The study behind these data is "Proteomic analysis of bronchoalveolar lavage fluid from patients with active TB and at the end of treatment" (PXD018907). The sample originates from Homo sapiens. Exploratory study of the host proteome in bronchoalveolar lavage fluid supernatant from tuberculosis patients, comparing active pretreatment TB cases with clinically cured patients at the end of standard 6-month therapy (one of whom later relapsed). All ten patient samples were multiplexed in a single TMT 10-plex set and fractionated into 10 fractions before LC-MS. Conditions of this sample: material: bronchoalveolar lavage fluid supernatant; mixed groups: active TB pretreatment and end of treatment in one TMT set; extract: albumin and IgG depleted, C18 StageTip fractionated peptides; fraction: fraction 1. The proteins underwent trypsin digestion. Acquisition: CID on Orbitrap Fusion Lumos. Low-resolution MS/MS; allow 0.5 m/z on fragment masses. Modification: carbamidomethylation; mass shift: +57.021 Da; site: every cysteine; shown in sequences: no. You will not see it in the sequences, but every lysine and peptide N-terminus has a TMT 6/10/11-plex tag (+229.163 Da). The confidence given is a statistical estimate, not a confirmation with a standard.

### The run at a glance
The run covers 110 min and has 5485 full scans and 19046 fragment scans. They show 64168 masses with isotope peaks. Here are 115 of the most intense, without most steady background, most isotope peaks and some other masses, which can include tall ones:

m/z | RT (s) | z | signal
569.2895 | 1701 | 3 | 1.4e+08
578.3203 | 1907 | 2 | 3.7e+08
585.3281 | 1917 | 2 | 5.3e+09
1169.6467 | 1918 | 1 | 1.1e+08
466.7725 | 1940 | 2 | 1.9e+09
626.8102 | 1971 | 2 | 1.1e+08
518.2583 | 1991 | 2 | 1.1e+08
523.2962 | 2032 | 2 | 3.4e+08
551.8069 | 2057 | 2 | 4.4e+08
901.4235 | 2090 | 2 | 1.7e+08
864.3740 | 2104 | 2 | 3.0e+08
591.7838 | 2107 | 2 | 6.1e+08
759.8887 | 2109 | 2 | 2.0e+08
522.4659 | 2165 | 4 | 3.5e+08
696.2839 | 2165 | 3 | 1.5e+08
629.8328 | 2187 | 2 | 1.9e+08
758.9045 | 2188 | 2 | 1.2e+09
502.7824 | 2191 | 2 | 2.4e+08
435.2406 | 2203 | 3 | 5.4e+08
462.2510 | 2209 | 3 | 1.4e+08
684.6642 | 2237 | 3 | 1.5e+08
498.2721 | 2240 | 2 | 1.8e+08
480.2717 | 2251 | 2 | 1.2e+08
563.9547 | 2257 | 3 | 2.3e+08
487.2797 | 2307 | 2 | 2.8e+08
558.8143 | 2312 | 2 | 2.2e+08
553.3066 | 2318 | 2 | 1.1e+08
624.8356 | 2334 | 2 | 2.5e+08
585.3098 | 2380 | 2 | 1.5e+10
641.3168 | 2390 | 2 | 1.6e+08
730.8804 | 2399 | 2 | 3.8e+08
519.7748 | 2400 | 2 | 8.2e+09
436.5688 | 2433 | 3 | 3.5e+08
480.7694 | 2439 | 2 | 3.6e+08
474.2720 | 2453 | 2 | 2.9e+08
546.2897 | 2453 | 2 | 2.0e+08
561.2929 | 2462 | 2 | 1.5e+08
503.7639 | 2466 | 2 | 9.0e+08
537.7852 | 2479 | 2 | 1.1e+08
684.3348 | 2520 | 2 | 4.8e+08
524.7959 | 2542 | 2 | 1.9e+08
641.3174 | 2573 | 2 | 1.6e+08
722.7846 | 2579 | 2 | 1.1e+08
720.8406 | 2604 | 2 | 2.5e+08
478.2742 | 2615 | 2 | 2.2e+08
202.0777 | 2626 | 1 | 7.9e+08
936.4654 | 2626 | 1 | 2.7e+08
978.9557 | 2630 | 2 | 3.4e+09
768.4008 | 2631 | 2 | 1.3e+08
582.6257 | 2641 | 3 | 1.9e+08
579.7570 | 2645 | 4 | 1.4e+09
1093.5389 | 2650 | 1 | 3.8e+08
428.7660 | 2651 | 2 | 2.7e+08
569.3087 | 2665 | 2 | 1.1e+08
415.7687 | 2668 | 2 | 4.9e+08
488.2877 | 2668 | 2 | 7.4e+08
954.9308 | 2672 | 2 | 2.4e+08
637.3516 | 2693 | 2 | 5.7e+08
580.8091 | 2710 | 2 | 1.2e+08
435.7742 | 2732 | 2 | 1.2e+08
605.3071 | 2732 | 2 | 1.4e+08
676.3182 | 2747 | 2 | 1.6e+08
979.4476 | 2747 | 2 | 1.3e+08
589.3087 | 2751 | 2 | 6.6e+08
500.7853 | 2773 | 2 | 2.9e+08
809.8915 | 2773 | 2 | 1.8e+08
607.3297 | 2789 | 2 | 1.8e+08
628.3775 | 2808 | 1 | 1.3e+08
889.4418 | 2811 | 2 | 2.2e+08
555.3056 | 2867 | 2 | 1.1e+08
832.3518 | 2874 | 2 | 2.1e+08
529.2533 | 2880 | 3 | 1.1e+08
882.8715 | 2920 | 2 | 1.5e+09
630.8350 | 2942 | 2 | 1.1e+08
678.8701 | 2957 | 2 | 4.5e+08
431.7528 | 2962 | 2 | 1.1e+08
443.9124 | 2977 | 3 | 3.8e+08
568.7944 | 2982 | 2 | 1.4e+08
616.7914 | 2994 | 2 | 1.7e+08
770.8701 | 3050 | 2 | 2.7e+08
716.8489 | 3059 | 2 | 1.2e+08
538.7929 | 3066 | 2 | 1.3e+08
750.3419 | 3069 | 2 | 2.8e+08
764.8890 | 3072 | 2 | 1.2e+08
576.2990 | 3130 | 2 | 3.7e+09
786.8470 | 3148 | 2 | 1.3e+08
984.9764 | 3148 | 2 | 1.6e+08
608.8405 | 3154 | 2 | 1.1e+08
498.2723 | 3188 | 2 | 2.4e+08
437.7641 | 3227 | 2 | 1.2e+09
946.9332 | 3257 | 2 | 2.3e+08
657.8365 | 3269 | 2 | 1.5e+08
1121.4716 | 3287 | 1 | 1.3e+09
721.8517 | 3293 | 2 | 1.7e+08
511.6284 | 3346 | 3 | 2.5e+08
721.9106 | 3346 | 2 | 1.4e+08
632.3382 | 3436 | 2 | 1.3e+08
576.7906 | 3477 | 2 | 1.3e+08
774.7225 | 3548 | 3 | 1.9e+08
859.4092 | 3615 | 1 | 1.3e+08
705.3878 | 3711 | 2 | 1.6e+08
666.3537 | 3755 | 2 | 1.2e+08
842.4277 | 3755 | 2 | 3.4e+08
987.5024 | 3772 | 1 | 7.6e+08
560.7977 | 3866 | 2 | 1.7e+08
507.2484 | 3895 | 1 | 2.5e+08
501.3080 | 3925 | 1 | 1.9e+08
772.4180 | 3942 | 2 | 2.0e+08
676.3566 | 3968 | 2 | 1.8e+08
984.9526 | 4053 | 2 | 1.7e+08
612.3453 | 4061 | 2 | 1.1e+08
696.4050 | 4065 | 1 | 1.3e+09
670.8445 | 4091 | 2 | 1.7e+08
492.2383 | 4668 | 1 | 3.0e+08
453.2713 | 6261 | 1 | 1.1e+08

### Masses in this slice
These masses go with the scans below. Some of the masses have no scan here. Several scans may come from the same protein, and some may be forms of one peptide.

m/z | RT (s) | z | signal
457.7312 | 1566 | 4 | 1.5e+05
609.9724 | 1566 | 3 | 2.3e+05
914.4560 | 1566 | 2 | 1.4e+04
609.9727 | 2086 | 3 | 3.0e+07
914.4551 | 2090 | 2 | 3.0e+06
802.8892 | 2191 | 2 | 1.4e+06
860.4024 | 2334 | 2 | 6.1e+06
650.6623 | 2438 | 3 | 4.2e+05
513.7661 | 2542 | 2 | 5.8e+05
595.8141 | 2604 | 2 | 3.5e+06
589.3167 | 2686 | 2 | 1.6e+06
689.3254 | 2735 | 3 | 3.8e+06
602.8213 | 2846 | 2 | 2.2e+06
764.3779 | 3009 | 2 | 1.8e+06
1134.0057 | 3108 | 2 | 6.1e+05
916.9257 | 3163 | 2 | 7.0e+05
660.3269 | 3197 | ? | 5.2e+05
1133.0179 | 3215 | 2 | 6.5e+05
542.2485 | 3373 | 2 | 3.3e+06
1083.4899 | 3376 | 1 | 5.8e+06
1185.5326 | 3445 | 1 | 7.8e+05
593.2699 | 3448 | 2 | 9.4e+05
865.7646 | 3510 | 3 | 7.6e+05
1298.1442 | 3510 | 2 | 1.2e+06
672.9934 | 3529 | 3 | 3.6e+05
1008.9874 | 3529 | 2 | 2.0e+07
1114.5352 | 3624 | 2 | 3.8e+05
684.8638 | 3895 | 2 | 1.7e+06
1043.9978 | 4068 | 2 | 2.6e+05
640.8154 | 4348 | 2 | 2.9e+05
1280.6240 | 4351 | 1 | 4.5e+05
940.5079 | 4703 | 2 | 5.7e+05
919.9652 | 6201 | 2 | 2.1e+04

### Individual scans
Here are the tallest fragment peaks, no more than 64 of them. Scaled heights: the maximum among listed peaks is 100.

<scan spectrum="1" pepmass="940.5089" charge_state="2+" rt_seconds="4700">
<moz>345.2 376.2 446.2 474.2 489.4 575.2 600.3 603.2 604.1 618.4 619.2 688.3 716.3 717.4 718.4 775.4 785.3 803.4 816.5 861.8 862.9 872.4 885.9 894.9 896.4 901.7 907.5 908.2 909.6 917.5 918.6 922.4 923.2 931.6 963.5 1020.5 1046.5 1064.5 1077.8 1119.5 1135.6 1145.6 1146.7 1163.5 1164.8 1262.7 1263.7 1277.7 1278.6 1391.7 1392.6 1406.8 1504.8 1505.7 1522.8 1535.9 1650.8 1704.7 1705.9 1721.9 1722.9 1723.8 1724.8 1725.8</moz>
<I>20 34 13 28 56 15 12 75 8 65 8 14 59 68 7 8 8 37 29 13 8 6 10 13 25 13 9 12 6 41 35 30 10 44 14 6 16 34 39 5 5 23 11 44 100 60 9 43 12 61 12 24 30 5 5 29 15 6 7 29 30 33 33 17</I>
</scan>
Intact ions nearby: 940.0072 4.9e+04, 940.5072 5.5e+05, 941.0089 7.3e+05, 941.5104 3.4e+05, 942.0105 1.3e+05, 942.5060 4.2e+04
Ion assignments: 376.2 y1+ +K; 489.4 y2+ +L; 618.4 y3+ +E; 717.4 y4+ +V; 816.5 y5+ +V; 917.5 y6+ +T; 1077.8 y7+ +C; 1164.8 y8+ +S; 1277.7 y9+ +L; 1406.8 y10+ +E; 1535.9 y11+ +E; 345.2 b1+ +D; 474.2 b2+ +E; 603.2 b3+ +E; 716.3 b4+ +L; 803.4 b5+ +S; 963.5 b6+ +C; 1064.5 b7+ +T; 1163.5 b8+ +V; 1262.7 b9+ +V; 1391.7 b10+ +E; 1504.8 b11+ +L; 600.3 y3-H2O+; 785.3 b5-H2O+; 1046.5 b7-H2O+; 1145.6 b8-H2O+; 446.2 a2+; 575.2 a3+; 688.3 a4+; 775.4 a5+; 1135.6 a8+; 931.6 p-H2O++; 604.1 b3+ iso1; 619.2 y3+ iso1; 718.4 y4+ iso1; 1146.7 b8-H2O+ iso1; 1263.7 b9+ iso1; 1278.6 y9+ iso1; 1392.6 b10+ iso1; 1505.7 b11+ iso1
Proposed peptide: DEELSCTVVELK
Posterior probability: 99%
Competing matches: none in contention
From: Alpha-1-antichymotrypsin (SERPINA3, P01011)

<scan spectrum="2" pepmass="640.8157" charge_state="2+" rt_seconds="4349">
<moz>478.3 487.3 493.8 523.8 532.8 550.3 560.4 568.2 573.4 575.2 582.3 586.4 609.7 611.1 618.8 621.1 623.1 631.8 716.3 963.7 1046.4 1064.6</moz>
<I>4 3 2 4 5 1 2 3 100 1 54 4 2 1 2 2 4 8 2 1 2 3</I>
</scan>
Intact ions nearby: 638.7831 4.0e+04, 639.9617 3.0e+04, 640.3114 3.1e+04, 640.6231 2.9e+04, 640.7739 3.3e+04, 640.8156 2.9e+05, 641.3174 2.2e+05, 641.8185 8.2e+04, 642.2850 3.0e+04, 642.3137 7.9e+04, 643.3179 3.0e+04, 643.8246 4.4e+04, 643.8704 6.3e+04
Relative to scan 1, this peptide measures about 599.39 Da lighter. The peaks in common include scan 1's b4+ and b7+. Moved by the same mass: scan 1's y7+ to 478.3 (y4+ here).
Ion assignments: 478.3 y4+; 716.3 b4+; 1064.6 b7+ +SCT; 631.8 p-H2O++
Proposed peptide: DEELSCTVV
Posterior probability: 90%
Competing matches: none in contention
From: Alpha-1-antichymotrypsin (SERPINA3, P01011)

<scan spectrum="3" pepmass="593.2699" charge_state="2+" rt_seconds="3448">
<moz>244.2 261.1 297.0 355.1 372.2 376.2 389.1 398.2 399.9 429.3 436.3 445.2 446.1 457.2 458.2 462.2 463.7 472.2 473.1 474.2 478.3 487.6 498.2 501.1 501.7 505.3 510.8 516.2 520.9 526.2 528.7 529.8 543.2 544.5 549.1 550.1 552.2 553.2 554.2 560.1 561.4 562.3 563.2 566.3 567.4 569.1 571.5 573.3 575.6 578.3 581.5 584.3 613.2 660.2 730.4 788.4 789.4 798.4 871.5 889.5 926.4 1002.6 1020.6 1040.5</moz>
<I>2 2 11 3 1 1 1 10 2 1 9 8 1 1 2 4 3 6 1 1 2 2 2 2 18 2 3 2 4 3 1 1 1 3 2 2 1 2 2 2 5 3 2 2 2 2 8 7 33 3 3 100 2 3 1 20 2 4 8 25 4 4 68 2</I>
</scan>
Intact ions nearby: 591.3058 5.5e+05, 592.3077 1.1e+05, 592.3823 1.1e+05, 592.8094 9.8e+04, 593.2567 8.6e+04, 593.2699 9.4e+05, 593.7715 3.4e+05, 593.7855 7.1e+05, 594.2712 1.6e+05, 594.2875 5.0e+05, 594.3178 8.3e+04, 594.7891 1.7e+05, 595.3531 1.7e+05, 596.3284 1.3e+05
Ion assignments: 297.0 y2+ +MM[Oxidation]; 398.2 y3+ +T; 526.2 y4+ +Q; 458.2 b2+ +DL; 573.3 b3+ +D; 660.2 b4+ +S; 788.4 b5+ +Q; 889.5 b6+ +T; 1020.6 b7+ +M; 871.5 b6-H2O+; 1002.6 b7-H2O+; 584.3 p-H2O++; 789.4 b5+ iso1
Proposed peptide: DLDSQTMM[Oxidation]
Posterior probability: 98%
Competing matches: none in contention
From: Alpha-1-antichymotrypsin (SERPINA3, P01011)

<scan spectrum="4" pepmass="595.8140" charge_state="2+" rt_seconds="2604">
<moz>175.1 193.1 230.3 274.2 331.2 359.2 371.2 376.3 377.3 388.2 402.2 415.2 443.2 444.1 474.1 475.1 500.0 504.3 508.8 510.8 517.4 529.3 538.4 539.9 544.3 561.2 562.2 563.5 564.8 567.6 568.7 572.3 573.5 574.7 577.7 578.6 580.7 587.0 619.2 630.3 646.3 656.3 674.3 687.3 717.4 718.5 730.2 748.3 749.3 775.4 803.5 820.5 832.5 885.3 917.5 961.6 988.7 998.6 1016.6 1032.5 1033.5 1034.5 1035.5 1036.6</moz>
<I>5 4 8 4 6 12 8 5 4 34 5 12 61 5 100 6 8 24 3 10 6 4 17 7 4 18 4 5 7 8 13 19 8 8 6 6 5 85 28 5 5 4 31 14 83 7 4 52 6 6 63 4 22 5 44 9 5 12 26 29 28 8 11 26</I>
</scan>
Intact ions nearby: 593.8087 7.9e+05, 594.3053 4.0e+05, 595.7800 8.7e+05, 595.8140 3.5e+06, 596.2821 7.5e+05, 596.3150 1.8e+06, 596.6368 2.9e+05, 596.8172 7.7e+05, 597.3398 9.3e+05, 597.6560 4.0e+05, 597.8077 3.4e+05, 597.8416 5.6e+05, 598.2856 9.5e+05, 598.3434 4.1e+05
Ion assignments: 175.1 y1+ +R; 274.2 y2+ +V; 388.2 y3+ +N; 517.4 y4+ +E; 630.3 y5+ +I; 717.4 y6+ +S; 832.5 y7+ +D; 359.2 b1+ +E; 474.1 b2+ +D; 561.2 b3+ +S; 674.3 b4+ +I; 803.5 b5+ +E; 917.5 b6+ +N; 1016.6 b7+ +V; 371.2 y3-NH3+; 656.3 b4-H2O+; 998.6 b7-H2O+; 331.2 a1+; 646.3 a4+; 775.4 a5+; 587.0 p-H2O++; 475.1 b2+ iso1; 562.2 b3+ iso1; 718.5 y6+ iso1
Proposed peptide: EDSIENVR
Posterior probability: 99%
Competing matches: none in contention
From: Shootin-1 (SHTN1, A0MZ66)

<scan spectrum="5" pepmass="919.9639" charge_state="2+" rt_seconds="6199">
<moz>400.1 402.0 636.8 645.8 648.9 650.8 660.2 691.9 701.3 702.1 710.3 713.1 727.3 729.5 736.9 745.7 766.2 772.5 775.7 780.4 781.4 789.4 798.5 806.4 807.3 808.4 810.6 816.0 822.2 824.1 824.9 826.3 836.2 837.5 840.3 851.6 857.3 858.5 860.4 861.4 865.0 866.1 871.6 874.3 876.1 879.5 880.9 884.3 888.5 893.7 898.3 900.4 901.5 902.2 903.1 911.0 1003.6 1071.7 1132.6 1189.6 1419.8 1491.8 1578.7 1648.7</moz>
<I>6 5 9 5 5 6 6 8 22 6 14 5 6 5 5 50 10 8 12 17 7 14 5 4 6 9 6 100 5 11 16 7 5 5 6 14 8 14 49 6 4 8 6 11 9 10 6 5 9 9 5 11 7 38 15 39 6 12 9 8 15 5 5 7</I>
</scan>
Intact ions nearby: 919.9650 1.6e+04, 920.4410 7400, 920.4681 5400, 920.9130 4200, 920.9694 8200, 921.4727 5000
Ion assignments: 836.2 y9+; 400.1 b2+ +AV; 727.3 b5+ +LDV; 874.3 b6+ +F; 1003.6 b7+ +E; 1132.6 b8+ +E; 1189.6 b9+ +G; 1419.8 b11+ +TE; 1648.7 b14+ +ASA; 911.0 p-H2O++
Proposed peptide: AVLDVFEEGTEASAAT
Posterior probability: 90%
Competing matches: none in contention
From: Alpha-1-antichymotrypsin (SERPINA3, P01011)

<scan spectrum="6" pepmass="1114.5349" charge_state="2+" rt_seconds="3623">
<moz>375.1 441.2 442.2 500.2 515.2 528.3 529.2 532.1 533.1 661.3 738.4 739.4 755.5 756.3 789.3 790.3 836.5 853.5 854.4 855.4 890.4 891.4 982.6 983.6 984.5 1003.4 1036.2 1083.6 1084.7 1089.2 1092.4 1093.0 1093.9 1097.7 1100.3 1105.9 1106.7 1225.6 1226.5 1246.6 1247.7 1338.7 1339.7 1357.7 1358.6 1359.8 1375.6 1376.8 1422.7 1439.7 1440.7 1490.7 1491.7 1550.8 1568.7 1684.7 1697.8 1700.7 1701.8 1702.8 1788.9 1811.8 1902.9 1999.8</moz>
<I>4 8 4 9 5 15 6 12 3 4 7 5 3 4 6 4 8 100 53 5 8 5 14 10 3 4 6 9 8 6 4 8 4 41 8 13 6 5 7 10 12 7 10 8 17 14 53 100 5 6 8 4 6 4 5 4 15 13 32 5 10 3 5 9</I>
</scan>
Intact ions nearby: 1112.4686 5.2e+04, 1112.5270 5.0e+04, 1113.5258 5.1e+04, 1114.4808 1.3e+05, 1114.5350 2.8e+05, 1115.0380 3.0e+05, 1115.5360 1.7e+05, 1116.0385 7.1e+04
Ion assignments: 532.1 y4+; 661.3 y5+ +E; 789.3 y6+ +Q; 890.4 y7+ +T; 1003.4 y8+ +L; 1246.6 y10+ +EN; 1375.6 y11+ +E; 1490.7 y12+ +D; 1700.7 y14+ +PL; 441.2 b2+ +PN; 528.3 b3+ +S; 738.4 b5+ +PL; 853.5 b6+ +D; 982.6 b7+ +E; 1225.6 b9+ +EN; 1338.7 b10+ +L; 1439.7 b11+ +T; 515.2 y4-NH3+; 1357.7 y11-H2O+; 1358.6 y11-NH3+; 836.5 b6-NH3+; 1422.7 b11-NH3+; 1550.8 b12-NH3+; 500.2 a3+; 1083.6 a8+; 529.2 b3+ iso1; 533.1 y4+ iso1; 854.4 b6+ iso1; 891.4 y7+ iso1; 983.6 b7+ iso1; 1359.8 y11-NH3+ iso1
Proposed peptide: PNSPLDEENLTQENQDR
Posterior probability: 99%
Competing matches: none in contention
From: Alpha-1-antichymotrypsin (SERPINA3, P01011)

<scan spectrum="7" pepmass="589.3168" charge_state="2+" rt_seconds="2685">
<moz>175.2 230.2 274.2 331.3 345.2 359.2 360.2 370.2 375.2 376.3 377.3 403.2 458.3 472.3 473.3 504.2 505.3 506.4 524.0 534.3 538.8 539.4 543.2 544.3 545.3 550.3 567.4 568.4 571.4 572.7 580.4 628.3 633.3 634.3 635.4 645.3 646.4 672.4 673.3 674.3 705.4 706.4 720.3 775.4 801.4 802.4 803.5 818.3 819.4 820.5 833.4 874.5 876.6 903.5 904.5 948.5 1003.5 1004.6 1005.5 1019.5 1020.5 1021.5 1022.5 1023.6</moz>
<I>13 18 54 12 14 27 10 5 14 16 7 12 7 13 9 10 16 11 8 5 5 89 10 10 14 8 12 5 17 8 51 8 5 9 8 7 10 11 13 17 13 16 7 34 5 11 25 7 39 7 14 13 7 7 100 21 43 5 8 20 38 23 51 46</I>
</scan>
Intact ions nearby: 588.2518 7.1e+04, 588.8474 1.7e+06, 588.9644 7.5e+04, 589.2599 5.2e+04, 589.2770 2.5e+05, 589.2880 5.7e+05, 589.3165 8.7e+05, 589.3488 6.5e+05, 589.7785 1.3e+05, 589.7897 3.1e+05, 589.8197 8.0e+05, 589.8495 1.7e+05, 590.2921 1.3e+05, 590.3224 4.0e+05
Ion assignments: 175.2 y1+ +R; 274.2 y2+ +V; 403.2 y3+ +E; 633.3 y5+ +TE; 720.3 y6+ +S; 833.4 y7+ +L; 345.2 b1+ +D; 458.3 b2+ +L; 545.3 b3+ +S; 646.4 b4+ +T; 775.4 b5+ +E; 904.5 b6+ +E; 1003.5 b7+ +V; 628.3 b4-H2O+; 580.4 p-H2O++; 1004.6 b7+ iso1
Proposed peptide: DLSTEEVR
Posterior probability: 99%
Competing matches: none in contention
From: Microtubule-associated protein 1A (MAP1A, P78559)

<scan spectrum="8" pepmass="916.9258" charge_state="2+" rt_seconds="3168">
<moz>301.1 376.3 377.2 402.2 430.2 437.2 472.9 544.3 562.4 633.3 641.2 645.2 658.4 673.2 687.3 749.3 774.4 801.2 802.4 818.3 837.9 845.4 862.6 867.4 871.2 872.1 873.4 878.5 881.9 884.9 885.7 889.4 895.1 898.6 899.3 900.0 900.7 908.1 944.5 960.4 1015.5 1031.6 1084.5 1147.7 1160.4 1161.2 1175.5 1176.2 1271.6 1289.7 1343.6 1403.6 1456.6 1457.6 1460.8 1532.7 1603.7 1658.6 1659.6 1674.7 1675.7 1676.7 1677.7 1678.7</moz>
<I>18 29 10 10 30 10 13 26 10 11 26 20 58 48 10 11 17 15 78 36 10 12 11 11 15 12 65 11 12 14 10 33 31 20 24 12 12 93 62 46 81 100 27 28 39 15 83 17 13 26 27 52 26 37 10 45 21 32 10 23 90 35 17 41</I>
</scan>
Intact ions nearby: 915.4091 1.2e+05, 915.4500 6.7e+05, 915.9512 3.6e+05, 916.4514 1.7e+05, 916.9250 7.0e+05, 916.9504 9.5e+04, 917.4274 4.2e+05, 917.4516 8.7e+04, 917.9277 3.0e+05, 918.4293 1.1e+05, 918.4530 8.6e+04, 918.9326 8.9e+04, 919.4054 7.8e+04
Ion assignments: 658.4 y5+; 818.3 y6+ +C; 889.4 y7+ +A; 960.4 y8+ +A; 1031.6 y9+ +A; 1160.4 y10+ +E; 1403.6 y12+ +NE; 1532.7 y13+ +E; 301.1 b1+ +A; 430.2 b2+ +E; 544.3 b3+ +N; 673.2 b4+ +E; 802.4 b5+ +E; 873.4 b6+ +A; 944.5 b7+ +A; 1015.5 b8+ +A; 1175.5 b9+ +C; 1343.6 b11+ +PA; 1658.6 b13+ +WE; 641.2 y5-NH3+; 801.2 y6-NH3+; 1271.6 y11-H2O+; 402.2 a2+; 774.4 a5+; 845.4 a6+; 645.2 y11++ or a4+; 908.1 p-H2O++; 1659.6 b13+ iso1
Proposed peptide: AENEEAAACPAWER
Posterior probability: 99%
Competing matches: none in contention
From: Microtubule-associated protein 1A (MAP1A, P78559)

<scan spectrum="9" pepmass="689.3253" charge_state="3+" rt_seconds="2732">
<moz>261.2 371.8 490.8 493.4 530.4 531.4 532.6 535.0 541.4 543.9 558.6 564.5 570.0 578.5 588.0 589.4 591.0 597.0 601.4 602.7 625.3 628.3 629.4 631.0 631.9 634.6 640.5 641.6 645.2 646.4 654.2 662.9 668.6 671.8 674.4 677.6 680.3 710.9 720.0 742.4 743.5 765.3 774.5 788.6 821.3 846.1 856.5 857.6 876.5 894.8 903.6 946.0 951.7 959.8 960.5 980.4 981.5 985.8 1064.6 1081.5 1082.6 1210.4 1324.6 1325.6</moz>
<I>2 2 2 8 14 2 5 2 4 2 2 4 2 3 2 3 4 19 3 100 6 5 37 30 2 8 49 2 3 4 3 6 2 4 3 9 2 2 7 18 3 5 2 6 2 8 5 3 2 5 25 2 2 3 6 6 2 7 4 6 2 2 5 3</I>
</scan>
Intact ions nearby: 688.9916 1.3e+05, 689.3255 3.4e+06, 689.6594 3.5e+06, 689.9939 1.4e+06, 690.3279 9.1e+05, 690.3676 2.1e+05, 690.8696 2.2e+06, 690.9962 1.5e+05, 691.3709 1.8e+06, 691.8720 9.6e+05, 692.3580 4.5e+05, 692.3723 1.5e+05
Ion assignments: 261.2 y2+ +LE; 628.3 y5+ +HDD; 765.3 y6+ +H; 980.4 y8+ +SQ; 1081.5 y9+ +T; 541.4 y9++; 1210.4 y10+ +E; 1324.6 y11+ +N; 662.9 y11++; 530.4 b3+ +DGQ; 629.4 b4+ +V; 742.4 b5+ +I; 856.5 b6+ +N; 543.9 b8++ +ET; 788.6 b12++; 846.1 b13++ +D; 903.6 b14++ +D; 602.7 b14+++; 640.5 b15+++ +L; 601.4 a4+; 597.0 y10-H2O++ or b14-H2O+++; 531.4 b3+ iso1; 743.5 b5+ iso1; 857.6 b6+ iso1; 981.5 y8+ iso1; 1082.6 y9+ iso1; 1325.6 y11+ iso1
Proposed peptide: DGQVINETSQHHDDLE
Posterior probability: 99%
Competing matches: none in contention
From: Vimentin (VIM, P08670)

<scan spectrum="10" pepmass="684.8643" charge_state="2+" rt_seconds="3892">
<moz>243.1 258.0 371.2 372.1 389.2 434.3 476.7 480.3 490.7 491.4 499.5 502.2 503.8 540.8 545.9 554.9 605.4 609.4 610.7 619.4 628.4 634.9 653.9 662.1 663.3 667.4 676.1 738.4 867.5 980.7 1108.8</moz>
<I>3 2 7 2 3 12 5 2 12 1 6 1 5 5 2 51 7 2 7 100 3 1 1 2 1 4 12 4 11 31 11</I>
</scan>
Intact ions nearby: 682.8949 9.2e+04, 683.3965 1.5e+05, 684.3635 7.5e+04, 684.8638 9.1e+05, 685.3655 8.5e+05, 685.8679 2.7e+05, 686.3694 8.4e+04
Ion assignments: 389.2 y3+ +QEL; 480.3 b2+ +LH; 609.4 b3+ +E; 738.4 b4+ +E; 867.5 b5+ +E; 434.3 b5++; 980.7 b6+ +I; 490.7 b6++; 554.9 b7++ +Q; 619.4 b8++ +E; 243.1 y2-H2O+; 371.2 y3-H2O+; 676.1 p-H2O++
Proposed peptide: LHEEEIQEL
Posterior probability: 99%
Competing matches: none in contention
From: Vimentin (VIM, P08670)

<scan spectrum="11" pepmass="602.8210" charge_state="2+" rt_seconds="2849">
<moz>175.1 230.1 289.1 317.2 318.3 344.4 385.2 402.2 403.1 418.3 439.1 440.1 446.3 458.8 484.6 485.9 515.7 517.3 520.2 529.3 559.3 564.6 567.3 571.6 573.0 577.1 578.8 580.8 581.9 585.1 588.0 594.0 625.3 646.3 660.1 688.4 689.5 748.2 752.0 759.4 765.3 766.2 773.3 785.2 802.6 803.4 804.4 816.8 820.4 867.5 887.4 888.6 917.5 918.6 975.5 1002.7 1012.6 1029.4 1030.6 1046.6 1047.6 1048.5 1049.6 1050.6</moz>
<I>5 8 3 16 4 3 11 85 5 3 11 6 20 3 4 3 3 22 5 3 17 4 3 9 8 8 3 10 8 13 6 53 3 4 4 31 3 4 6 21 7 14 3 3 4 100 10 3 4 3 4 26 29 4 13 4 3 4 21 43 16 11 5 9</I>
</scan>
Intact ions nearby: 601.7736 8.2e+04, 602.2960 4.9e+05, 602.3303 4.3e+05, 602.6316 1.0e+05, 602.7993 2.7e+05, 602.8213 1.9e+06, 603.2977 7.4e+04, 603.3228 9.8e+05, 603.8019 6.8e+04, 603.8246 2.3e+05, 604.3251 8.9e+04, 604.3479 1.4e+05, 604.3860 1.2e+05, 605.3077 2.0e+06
Ion assignments: 175.1 y1+ +R; 402.2 y3+ +NI; 517.3 y4+ +D; 646.3 y5+ +E; 759.4 y6+ +L; 888.6 y7+ +E; 317.2 b1+ +S; 446.3 b2+ +E; 559.3 b3+ +L; 688.4 b4+ +E; 803.4 b5+ +D; 917.5 b6+ +N; 1030.6 b7+ +I; 385.2 y3-NH3+; 1012.6 b7-H2O+; 418.3 a2+; 594.0 p-H2O++; 403.1 y3+ iso1; 689.5 b4+ iso1; 804.4 b5+ iso1; 918.6 b6+ iso1
Proposed peptide: SELEDNIR
Posterior probability: 99%
Competing matches: none in contention
From: Apolipoprotein L1 (APOL1, O14791)

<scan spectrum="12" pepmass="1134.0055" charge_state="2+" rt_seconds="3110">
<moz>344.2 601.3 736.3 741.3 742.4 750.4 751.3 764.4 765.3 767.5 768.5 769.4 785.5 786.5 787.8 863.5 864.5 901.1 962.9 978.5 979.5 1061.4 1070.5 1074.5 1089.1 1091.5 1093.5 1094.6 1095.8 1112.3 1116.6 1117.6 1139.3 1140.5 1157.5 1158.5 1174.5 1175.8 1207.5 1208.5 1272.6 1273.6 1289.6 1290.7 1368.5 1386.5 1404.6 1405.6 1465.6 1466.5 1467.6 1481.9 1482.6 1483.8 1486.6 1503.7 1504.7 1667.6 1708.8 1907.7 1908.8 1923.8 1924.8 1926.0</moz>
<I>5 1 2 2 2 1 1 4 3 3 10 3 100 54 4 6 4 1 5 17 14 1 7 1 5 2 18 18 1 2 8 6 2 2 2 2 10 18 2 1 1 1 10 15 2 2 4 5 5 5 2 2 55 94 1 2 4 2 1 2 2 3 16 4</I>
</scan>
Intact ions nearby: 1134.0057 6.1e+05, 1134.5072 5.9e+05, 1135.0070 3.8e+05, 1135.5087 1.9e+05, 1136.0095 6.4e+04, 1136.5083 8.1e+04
Ion assignments: 785.5 y7+; 1174.5 y10+ +NCD; 1289.6 y11+ +D; 1404.6 y12+ +D; 1503.7 y13+ +V; 1923.8 y16+ +PCY; 344.2 b1+ +N; 764.4 b4+ +PCY; 863.5 b5+ +V; 978.5 b6+ +D; 1093.5 b7+ +D; 1207.5 b8+ +N; 1482.6 b10+ +CD; 767.5 y7-H2O+; 768.5 y7-NH3+; 1157.5 y10-NH3+; 1465.6 b10-NH3+; 769.4 y7-NH3+ iso1; 786.5 y7+ iso1; 864.5 b5+ iso1; 1158.5 y10-NH3+ iso1; 1208.5 b8+ iso1; 1466.5 b10-NH3+ iso1
Proposed peptide: NPCYVDDNCDPQTVANR
Posterior probability: 99%
Competing matches: none in contention
From: Aldehyde dehydrogenase family 3 member B1 (ALDH3B1, P43353) (or a close relative)

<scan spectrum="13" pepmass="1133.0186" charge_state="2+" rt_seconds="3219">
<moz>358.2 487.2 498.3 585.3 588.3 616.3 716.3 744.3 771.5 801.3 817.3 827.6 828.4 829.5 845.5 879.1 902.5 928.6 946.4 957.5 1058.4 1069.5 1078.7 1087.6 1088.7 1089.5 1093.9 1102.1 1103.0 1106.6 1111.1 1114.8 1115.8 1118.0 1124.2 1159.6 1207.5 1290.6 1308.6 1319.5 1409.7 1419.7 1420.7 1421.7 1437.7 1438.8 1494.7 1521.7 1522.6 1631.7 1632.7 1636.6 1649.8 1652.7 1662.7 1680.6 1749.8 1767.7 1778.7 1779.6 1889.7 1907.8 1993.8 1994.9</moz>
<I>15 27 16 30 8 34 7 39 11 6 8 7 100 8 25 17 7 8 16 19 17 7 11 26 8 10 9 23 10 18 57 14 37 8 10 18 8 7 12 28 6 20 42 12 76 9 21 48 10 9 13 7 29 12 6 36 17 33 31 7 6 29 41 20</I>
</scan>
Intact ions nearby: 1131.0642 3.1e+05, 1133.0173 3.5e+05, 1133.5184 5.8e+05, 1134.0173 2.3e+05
Ion assignments: 498.3 y4+; 585.3 y5+ +S; 771.5 y6+ +W; 828.4 y7+ +G; 957.5 y8+ +E; 1058.4 y9+ +T; 1159.6 y10+ +T; 1319.5 y11+ +C; 1420.7 y12+ +T; 1521.7 y13+ +T; 1649.8 y14+ +Q; 1778.7 y15+ +E; 1907.8 y16+ +E; 358.2 b1+ +Q; 487.2 b2+ +E; 616.3 b3+ +E; 744.3 b4+ +Q; 845.5 b5+ +T; 946.4 b6+ +T; 1106.6 b7+ +C; 1207.5 b8+ +T; 1308.6 b9+ +T; 1437.7 b10+ +E; 1494.7 b11+ +G; 1680.6 b12+ +W; 1767.7 b13+ +S; 1993.8 b15+ +PE; 1631.7 y14-H2O+; 1632.7 y14-NH3+; 1889.7 y16-H2O+; 827.6 b5-H2O+; 928.6 b6-H2O+; 1089.5 b7-NH3+; 1290.6 b9-H2O+; 1419.7 b10-H2O+; 1662.7 b12-H2O+; 1749.8 b13-H2O+; 588.3 a3+; 716.3 a4+; 817.3 a5+; 1078.7 a7+; 1409.7 a10+; 1652.7 a12+; 1124.2 p-H2O++; 829.5 y7+ iso1; 1421.7 y12+ iso1; 1438.8 b10+ iso1; 1522.6 y13+ iso1; 1779.6 y15+ iso1; 1994.9 b15+ iso1
Proposed peptide: QEEQTTCTTEGWSPEPR
Posterior probability: 99%
Competing matches: none in contention
From: Coagulation factor XIII B chain (F13B, P05160)

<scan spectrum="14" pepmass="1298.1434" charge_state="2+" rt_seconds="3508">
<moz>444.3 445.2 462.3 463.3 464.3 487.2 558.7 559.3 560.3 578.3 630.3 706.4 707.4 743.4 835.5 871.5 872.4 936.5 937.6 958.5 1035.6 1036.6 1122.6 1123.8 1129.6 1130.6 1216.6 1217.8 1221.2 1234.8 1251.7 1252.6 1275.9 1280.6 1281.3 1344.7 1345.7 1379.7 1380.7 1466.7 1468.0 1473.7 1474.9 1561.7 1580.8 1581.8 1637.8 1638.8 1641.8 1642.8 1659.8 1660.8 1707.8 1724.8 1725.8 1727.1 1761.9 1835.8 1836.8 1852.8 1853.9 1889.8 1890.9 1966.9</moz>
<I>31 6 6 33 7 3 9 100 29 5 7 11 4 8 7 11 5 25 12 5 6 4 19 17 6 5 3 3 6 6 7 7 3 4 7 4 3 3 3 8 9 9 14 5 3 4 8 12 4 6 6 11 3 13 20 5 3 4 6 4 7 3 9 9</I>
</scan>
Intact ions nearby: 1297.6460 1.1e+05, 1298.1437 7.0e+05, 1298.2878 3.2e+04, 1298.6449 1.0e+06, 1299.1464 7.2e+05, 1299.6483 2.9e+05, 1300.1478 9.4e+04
Ion assignments: 463.3 y2+ +SK; 578.3 y3+ +D; 706.4 y4+ +Q; 835.5 y5+ +E; 936.5 y6+ +T; 1035.6 y7+ +V; 1122.6 y8+ +S; 1251.7 y9+ +E; 1379.7 y10+ +Q; 1466.7 y11+ +S; 1580.8 y12+ +N; 1637.8 y13+ +G; 1724.8 y14+ +S; 1852.8 y15+ +Q; 444.3 b2+ +VD; 559.3 b3+ +N[Deamidated]; 630.3 b4+ +A; 743.4 b5+ +L; 871.5 b6+ +Q; 958.5 b7+ +S; 1129.6 b9+ +GN; 1216.6 b10+ +S; 1344.7 b11+ +Q; 1473.7 b12+ +E; 1659.8 b14+ +SV; 1889.8 b16+ +TE; 1707.8 y14-NH3+; 1835.8 y15-NH3+; 1641.8 b14-H2O+; 1642.8 b14-NH3+; 464.3 y2+ iso1; 560.3 b3+ iso1; 707.4 y4+ iso1; 872.4 b6+ iso1; 937.6 y6+ iso1; 1036.6 y7+ iso1; 1345.7 b11+ iso1; 1380.7 y10+ iso1; 1581.8 y12+ iso1; 1836.8 y15-NH3+ iso1
Proposed peptide: VDN[Deamidated]ALQSGNSQESVTEQDSK
Posterior probability: 95%
Competing matches: none in contention
From: Immunoglobulin kappa light chain (P0DOX7) (or a close relative)

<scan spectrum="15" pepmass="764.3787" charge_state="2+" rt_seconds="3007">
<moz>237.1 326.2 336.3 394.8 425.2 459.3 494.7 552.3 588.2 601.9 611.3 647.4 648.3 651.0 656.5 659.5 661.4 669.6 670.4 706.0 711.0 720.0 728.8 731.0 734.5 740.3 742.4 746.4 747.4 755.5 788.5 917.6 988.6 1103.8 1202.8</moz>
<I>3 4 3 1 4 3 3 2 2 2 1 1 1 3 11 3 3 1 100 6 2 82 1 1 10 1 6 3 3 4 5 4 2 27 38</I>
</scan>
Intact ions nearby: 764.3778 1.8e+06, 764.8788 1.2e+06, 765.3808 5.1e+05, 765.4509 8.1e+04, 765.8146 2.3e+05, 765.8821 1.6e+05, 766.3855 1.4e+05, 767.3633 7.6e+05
Ion assignments: 326.2 y3+ +HVA; 425.2 y4+ +V; 588.2 b4+; 659.5 b5+ +A; 788.5 b6+ +E; 917.6 b7+ +E; 988.6 b8+ +A; 1103.8 b9+ +D; 1202.8 b10+ +V; 670.4 b11++ +H; 720.0 b12++ +V; 755.5 p-H2O++
Proposed peptide: EASAAEEADVHVA
Posterior probability: 99%
Competing matches: none in contention
From: Enolase-phosphatase E1 (ENOPH1, Q9UHY7)

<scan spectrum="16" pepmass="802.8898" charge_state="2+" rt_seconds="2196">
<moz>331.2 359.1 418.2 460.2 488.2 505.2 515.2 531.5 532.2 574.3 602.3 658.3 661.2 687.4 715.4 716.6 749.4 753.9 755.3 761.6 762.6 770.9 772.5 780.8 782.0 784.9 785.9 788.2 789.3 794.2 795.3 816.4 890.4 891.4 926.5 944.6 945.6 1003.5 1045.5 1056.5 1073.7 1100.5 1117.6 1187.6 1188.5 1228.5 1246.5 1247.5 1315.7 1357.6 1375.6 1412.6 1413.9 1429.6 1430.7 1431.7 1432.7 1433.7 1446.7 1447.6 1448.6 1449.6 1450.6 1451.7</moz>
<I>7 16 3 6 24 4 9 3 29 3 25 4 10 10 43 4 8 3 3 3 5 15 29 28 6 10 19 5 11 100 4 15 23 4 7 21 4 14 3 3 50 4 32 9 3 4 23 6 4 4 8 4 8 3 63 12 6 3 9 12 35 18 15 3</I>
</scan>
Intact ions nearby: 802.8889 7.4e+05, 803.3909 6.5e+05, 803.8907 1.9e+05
Against scan 6, this peptide measures about 623.29 Da lighter. Shared peaks include scan 6's y4+, y5+, y6+, y7+, y8+ and y10+. Moved by the same mass: scan 6's b7+ to 359.1 (b1+ here), b9+ to 602.3 (b3+ here), b10+ to 715.4 (b4+ here), b11+ to 816.4 (b5+ here).
Ion assignments: 418.2 y3+ +QDR; 532.2 y4+ +N; 661.2 y5+ +E; 789.3 y6+ +Q; 890.4 y7+ +T; 1003.5 y8+ +L; 1117.6 y9+ +N; 1246.5 y10+ +E; 359.1 b1+ +E; 488.2 b2+ +E; 602.3 b3+ +N; 715.4 b4+ +L; 816.4 b5+ +T; 944.6 b6+ +Q; 1073.7 b7+ +E; 1187.6 b8+ +N; 1315.7 b9+ +Q; 1430.7 b10+ +D; 515.2 y4-NH3+; 1100.5 y9-NH3+; 1228.5 y10-H2O+; 926.5 b6-H2O+; 1056.5 b7-NH3+; 1412.6 b10-H2O+; 331.2 a1+; 460.2 a2+; 574.3 a3+; 687.4 a4+; 1045.5 a7+; 794.2 p-H2O++; 716.6 b4+ iso1; 891.4 y7+ iso1; 945.6 b6+ iso1; 1188.5 b8+ iso1; 1247.5 y10+ iso1; 1431.7 b10+ iso1
Proposed peptide: EENLTQENQDR
Posterior probability: 99%
Competing matches: none in contention
From: Alpha-1-antichymotrypsin (SERPINA3, P01011)

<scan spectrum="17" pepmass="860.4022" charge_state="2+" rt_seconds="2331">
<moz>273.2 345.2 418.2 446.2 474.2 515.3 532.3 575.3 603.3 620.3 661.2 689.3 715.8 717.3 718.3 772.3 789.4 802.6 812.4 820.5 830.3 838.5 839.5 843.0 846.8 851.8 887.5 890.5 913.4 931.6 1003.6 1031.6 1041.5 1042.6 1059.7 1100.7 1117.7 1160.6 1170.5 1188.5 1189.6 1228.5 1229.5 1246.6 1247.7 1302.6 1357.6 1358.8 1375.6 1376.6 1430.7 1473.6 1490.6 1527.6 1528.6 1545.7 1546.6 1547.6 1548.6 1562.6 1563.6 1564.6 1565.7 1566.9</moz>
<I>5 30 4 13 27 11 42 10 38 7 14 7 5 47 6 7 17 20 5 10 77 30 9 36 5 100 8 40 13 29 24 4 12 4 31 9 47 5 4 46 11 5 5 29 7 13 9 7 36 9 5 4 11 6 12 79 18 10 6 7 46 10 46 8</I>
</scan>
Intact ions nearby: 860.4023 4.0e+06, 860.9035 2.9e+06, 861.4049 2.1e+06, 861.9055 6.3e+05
Compared with scan 16, this peptide measures about 115.02 Da heavier. The peaks in common include that scan's y3+, y4+, y5+, y6+, y7+, y8+, y9+ and y10+. Moved by the same mass: scan 16's b1+ to 474.2 (b2+ here), b2+ to 603.3 (b3+ here), b3+ to 717.3 (b4+ here), b4+ to 830.3 (b5+ here), b5+ to 931.6 (b6+ here).
Ion assignments: 418.2 y3+ +QDR; 532.3 y4+ +N; 661.2 y5+ +E; 789.4 y6+ +Q; 890.5 y7+ +T; 1003.6 y8+ +L; 1117.7 y9+ +N; 1246.6 y10+ +E; 1375.6 y11+ +E; 345.2 b1+ +D; 474.2 b2+ +E; 603.3 b3+ +E; 717.3 b4+ +N; 830.3 b5+ +L; 931.6 b6+ +T; 1059.7 b7+ +Q; 1188.5 b8+ +E; 1302.6 b9+ +N; 1430.7 b10+ +Q; 1545.7 b11+ +D; 273.2 y2-NH3+; 515.3 y4-NH3+; 772.3 y6-NH3+; 1228.5 y10-H2O+; 1229.5 y10-NH3+; 1357.6 y11-H2O+; 812.4 b5-H2O+; 913.4 b6-H2O+; 1041.5 b7-H2O+; 1170.5 b8-H2O+; 1527.6 b11-H2O+; 1528.6 b11-NH3+; 446.2 a2+; 575.3 a3+; 689.3 a4+; 802.6 a5+; 1031.6 a7+; 1160.6 a8+; 851.8 p-H2O++; 718.3 b4+ iso1; 1189.6 b8+ iso1; 1247.7 y10+ iso1; 1358.8 y11-H2O+ iso1; 1376.6 y11+ iso1; 1546.6 b11+ iso1
Proposed peptide: DEENLTQENQDR
Posterior probability: 99%
Competing matches: none in contention
From: Alpha-1-antichymotrypsin (SERPINA3, P01011)

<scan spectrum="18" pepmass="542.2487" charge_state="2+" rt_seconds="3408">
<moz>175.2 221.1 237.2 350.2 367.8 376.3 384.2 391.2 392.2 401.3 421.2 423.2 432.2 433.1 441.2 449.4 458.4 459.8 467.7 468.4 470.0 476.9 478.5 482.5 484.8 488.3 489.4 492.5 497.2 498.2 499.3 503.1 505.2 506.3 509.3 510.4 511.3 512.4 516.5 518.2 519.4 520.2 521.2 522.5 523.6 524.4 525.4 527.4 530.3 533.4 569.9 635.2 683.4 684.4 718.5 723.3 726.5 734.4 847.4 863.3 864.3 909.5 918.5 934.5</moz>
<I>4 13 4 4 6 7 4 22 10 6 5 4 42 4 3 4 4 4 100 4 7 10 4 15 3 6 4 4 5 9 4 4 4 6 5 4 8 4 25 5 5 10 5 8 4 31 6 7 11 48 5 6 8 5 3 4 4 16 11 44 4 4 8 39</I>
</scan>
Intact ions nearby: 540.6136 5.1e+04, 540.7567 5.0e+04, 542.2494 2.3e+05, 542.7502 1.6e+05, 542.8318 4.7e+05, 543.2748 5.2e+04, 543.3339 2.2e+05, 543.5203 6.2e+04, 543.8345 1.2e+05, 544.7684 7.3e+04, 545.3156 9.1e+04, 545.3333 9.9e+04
Ion assignments: 221.1 y2+ +AM; 350.2 y3+ +E; 449.4 y4+ +V; 506.3 b2+ +M[Oxidation]E; 635.2 b3+ +E; 734.4 b4+ +V; 863.3 b5+ +E; 934.5 b6+ +A; 488.3 b2-H2O+; 533.4 p-H2O++; 864.3 b5+ iso1
Proposed peptide: M[Oxidation]EEVEAM
Posterior probability: 99%
Competing matches: none in contention
From: Alpha-1-antichymotrypsin (SERPINA3, P01011)

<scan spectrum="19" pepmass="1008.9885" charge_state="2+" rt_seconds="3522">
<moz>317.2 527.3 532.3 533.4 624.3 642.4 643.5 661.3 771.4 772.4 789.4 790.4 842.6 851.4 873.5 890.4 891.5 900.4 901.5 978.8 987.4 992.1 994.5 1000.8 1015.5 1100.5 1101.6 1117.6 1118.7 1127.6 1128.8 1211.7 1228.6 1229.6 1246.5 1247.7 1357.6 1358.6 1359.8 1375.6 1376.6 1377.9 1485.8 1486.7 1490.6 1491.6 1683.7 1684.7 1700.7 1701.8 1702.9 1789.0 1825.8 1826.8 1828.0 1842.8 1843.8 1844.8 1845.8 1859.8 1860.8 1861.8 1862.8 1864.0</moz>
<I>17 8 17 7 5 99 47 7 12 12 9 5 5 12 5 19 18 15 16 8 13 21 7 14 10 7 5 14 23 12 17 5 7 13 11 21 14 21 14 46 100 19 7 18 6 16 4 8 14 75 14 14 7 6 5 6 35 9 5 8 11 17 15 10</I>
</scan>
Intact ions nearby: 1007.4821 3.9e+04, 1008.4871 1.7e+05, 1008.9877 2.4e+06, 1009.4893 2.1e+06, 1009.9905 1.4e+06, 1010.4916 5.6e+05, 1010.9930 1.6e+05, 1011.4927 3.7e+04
Against scan 6, this peptide measures about 211.09 Da lighter. The peaks in common include that scan's y4+, y5+, y6+, y7+, y10+, y11+, y12+ and y14+. Shifted by that mass: scan 6's b3+ to 317.2 (b1+ here), b5+ to 527.3 (b3+ here), b6+ to 642.4 (b4+ here), b7+ to 771.4 (b5+ here), b10+ to 1127.6 (b8+ here).
Ion assignments: 532.3 y4+; 661.3 y5+ +E; 789.4 y6+ +Q; 890.4 y7+ +T; 1117.6 y9+ +NL; 1246.5 y10+ +E; 1375.6 y11+ +E; 1490.6 y12+ +D; 1700.7 y14+ +PL; 851.4 y14++; 317.2 b1+ +S; 527.3 b3+ +PL; 642.4 b4+ +D; 771.4 b5+ +E; 900.4 b6+ +E; 1127.6 b8+ +NL; 1485.8 b11+ +TQE; 1842.8 b14+ +NQD; 873.5 y7-NH3+; 1100.5 y9-NH3+; 1229.6 y10-NH3+; 1357.6 y11-H2O+; 1358.6 y11-NH3+; 1683.7 y14-NH3+; 624.3 b4-H2O+; 1211.7 b9-NH3+; 1825.8 b14-NH3+; 1000.8 p-NH3++; 533.4 y4+ iso1; 643.5 b4+ iso1; 790.4 y6+ iso1; 1101.6 y9-NH3+ iso1; 1826.8 b14-NH3+ iso1
Proposed peptide: SPLDEENLTQENQDR
Posterior probability: 99%
Competing matches: none in contention
From: Alpha-1-antichymotrypsin (SERPINA3, P01011)

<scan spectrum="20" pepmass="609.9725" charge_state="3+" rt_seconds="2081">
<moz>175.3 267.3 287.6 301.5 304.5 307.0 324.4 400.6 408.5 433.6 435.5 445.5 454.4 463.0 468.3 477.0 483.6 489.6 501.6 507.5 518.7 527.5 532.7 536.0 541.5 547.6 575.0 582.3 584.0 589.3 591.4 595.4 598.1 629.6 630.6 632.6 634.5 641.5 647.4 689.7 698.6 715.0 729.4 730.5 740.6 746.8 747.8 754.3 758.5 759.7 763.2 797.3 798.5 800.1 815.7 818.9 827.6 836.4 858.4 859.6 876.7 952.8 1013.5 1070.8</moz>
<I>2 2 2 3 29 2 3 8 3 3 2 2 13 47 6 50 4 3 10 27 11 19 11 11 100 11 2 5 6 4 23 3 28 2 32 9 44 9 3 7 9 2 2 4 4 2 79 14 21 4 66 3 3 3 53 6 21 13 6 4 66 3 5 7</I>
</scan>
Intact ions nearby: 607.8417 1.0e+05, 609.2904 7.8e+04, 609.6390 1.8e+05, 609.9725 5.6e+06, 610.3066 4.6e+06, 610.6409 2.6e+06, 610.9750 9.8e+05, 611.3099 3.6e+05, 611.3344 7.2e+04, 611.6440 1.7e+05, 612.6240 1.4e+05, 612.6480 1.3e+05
Ion assignments: 175.3 y1+ +R; 304.5 y2+ +E; 433.6 y3+ +E; 547.6 y4+ +N; 634.5 y5+ +S; 747.8 y6+ +L; 876.7 y7+ +E; 507.5 y8++ +H; 1070.8 y9+ +G; 536.0 y9++; 301.5 b1+ +A; 400.6 b2+ +V; 501.6 b3+ +T; 630.6 b4+ +E; 815.7 b6+ +QG; 952.8 b7+ +H; 477.0 b7++; 541.5 b8++ +E; 598.1 b9++ +L; 641.5 b10++ +S; 698.6 b11++ +N; 763.2 b12++ +E; 827.6 b13++ +E; 483.6 b3-H2O+; 740.6 b5-H2O+; 532.7 b8-H2O++; 632.6 b10-H2O++; 689.7 b11-H2O++; 754.3 b12-H2O++
Proposed peptide: AVTEQGHELSNEER
Posterior probability: 99%
Competing matches: none in contention
From: 14-3-3 protein beta/alpha (YWHAB, P31946)

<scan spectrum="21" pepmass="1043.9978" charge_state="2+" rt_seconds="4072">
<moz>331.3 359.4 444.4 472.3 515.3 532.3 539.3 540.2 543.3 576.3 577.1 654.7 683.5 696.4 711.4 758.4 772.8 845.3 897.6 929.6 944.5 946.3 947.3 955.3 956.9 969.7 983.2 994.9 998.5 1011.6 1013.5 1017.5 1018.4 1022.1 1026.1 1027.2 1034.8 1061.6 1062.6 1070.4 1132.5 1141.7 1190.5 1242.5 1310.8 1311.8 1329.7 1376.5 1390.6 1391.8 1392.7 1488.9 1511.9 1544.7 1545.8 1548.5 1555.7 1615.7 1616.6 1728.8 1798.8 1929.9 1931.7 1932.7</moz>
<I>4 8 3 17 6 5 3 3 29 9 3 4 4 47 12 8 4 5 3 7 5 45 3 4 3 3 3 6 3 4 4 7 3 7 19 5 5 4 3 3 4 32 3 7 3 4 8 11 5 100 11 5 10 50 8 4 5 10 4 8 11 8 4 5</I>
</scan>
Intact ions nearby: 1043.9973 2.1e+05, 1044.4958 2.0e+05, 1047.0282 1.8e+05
Ion assignments: 532.3 y4+; 758.4 y6+ +PE; 845.3 y7+ +S; 946.3 y8+ +T; 1061.6 y9+ +D; 1190.5 y10+ +E; 1376.5 y11+ +W; 1544.7 y13+ +PA; 772.8 y13++; 1615.7 y14+ +A; 1728.8 y15+ +L; 359.4 b1+ +E; 472.3 b2+ +L; 543.3 b3+ +A; 711.4 b5+ +PA; 897.6 b6+ +W; 1141.7 b8+ +ED; 1242.5 b9+ +T; 1329.7 b10+ +S; 1555.7 b12+ +PE; 1798.8 b14+ +QD; 331.3 a1+; 444.4 a2+; 683.5 a5+; 998.5 a7+; 947.3 y8+ iso1; 1062.6 y9+ iso1; 1545.8 y13+ iso1; 1616.6 y14+ iso1
Proposed peptide: ELAPAWEDTSPEQDNR
Posterior probability: 99%
Competing matches: none in contention
From: Microtubule-associated protein 1A (MAP1A, P78559)

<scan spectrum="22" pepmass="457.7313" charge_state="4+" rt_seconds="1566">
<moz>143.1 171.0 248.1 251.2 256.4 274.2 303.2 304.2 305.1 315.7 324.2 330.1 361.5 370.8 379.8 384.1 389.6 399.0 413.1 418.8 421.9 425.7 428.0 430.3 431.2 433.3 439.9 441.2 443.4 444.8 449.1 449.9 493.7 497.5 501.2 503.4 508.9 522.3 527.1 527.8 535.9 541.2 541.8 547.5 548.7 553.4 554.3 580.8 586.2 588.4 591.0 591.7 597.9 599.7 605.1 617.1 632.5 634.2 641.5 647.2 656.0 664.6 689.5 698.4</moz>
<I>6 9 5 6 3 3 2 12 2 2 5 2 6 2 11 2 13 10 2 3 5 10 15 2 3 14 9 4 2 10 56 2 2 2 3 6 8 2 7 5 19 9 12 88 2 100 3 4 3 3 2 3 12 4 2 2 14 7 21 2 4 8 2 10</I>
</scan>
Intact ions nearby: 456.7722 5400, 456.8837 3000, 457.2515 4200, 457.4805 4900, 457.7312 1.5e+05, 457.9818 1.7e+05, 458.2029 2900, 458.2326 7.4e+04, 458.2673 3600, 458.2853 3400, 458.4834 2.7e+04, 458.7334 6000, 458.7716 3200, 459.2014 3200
Same neutral mass as scan 20, at another charge, but 9 min earlier. Recurring here: scan 20's b9++, b10++, b11++, y2+, y3+, y4+, y5+ and y9++.
Ion assignments: 304.2 y2+ +ER; 433.3 y3+ +E; 547.5 y4+ +N; 634.2 y5+ +S; 535.9 y9++; 664.6 y11++ +EQ; 501.2 b3+ +AVT; 541.2 b8++; 597.9 b9++ +L; 641.5 b10++ +S; 698.4 b11++ +N; 632.5 b10-H2O++; 548.7 y4+ iso1
Proposed peptide: AVTEQGHELSNEER
Posterior probability: 99%
Competing matches: none in contention
From: 14-3-3 protein beta/alpha (YWHAB, P31946)

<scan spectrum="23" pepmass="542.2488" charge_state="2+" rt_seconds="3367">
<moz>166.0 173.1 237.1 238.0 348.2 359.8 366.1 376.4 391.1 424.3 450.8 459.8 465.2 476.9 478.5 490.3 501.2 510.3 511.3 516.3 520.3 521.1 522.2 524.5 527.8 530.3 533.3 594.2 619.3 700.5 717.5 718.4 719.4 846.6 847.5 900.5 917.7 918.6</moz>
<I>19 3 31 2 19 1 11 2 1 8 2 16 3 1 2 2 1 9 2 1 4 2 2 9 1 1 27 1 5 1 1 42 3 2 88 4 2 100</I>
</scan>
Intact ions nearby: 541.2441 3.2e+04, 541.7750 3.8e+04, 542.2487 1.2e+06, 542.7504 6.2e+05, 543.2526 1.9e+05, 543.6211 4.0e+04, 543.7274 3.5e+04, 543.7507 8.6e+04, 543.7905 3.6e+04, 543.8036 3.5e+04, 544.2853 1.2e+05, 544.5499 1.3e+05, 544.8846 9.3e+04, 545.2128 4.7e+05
Ion assignments: 166.0 y1+ +M[Oxidation]; 237.1 y2+ +A; 366.1 y3+ +E; 465.2 y4+ +V; 619.3 b3+ +MEE; 718.4 b4+ +V; 847.5 b5+ +E; 918.6 b6+ +A; 348.2 y3-H2O+; 900.5 b6-H2O+; 533.3 p-H2O++; 719.4 b4+ iso1
Proposed peptide: MEEVEAM[Oxidation]
Posterior probability: 99%
Competing matches: none in contention
From: Alpha-1-antichymotrypsin (SERPINA3, P01011)

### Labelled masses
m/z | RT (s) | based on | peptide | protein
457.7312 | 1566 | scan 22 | AVTEQGHELSNEER | YWHAB
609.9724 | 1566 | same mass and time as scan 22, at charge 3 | AVTEQGHELSNEER | YWHAB
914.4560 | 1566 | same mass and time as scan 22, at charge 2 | AVTEQGHELSNEER | YWHAB
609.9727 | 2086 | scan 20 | AVTEQGHELSNEER | YWHAB
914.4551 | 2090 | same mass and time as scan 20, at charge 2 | AVTEQGHELSNEER | YWHAB
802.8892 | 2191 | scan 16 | EENLTQENQDR | SERPINA3
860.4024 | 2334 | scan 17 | DEENLTQENQDR | SERPINA3
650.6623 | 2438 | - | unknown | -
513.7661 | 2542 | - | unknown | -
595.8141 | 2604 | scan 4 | EDSIENVR | SHTN1
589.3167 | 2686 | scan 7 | DLSTEEVR | MAP1A
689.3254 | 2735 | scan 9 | DGQVINETSQHHDDLE | VIM
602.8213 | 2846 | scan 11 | SELEDNIR | APOL1
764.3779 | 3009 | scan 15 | EASAAEEADVHVA | ENOPH1
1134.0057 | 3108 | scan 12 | NPCYVDDNCDPQTVANR | ALDH3B1 (or a close relative)
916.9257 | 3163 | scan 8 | AENEEAAACPAWER | MAP1A
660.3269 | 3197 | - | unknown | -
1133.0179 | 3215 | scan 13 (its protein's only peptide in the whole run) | QEEQTTCTTEGWSPEPR | F13B (rests on one peptide)
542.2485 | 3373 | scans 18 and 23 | MEEVEAM[Oxidation] | SERPINA3
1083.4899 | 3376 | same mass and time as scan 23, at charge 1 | MEEVEAM[Oxidation] | SERPINA3
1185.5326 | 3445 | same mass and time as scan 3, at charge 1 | DLDSQTMM[Oxidation] | SERPINA3
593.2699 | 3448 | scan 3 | DLDSQTMM[Oxidation] | SERPINA3
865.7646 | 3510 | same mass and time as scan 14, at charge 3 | VDN[Deamidated]ALQSGNSQESVTEQDSK | Immunoglobulin kappa light chain (P0DOX7) (or a close relative)
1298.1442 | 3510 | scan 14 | VDN[Deamidated]ALQSGNSQESVTEQDSK | Immunoglobulin kappa light chain (P0DOX7) (or a close relative)
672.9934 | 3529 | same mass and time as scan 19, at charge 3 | SPLDEENLTQENQDR | SERPINA3
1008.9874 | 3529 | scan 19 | SPLDEENLTQENQDR | SERPINA3
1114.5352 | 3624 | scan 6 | PNSPLDEENLTQENQDR | SERPINA3
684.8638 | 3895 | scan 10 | LHEEEIQEL | VIM
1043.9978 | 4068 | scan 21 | ELAPAWEDTSPEQDNR | MAP1A
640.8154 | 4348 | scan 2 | DEELSCTVV | SERPINA3
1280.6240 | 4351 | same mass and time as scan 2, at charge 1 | DEELSCTVV | SERPINA3
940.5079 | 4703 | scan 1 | DEELSCTVVELK | SERPINA3
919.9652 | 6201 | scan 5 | AVLDVFEEGTEASAAT | SERPINA3

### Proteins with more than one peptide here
- Scans 1, 2, 3, 5, 6, 16, 17, 18, 19 and 23: 9 peptides of Alpha-1-antichymotrypsin (SERPINA3, P01011). These scans cover residues 25-41, 198-205, 256-267, 284-290 and 361-376 of its 423 residues.
- Scans 7, 8 and 21: 3 peptides of Microtubule-associated protein 1A (MAP1A, P78559). These scans cover residues 1666-1681, 2377-2390 and 2465-2472 of its 2803 residues.
- Scans 9 and 10: 2 peptides of Vimentin (VIM, P08670). These scans cover residues 237-245 and 451-466 of its 466 residues.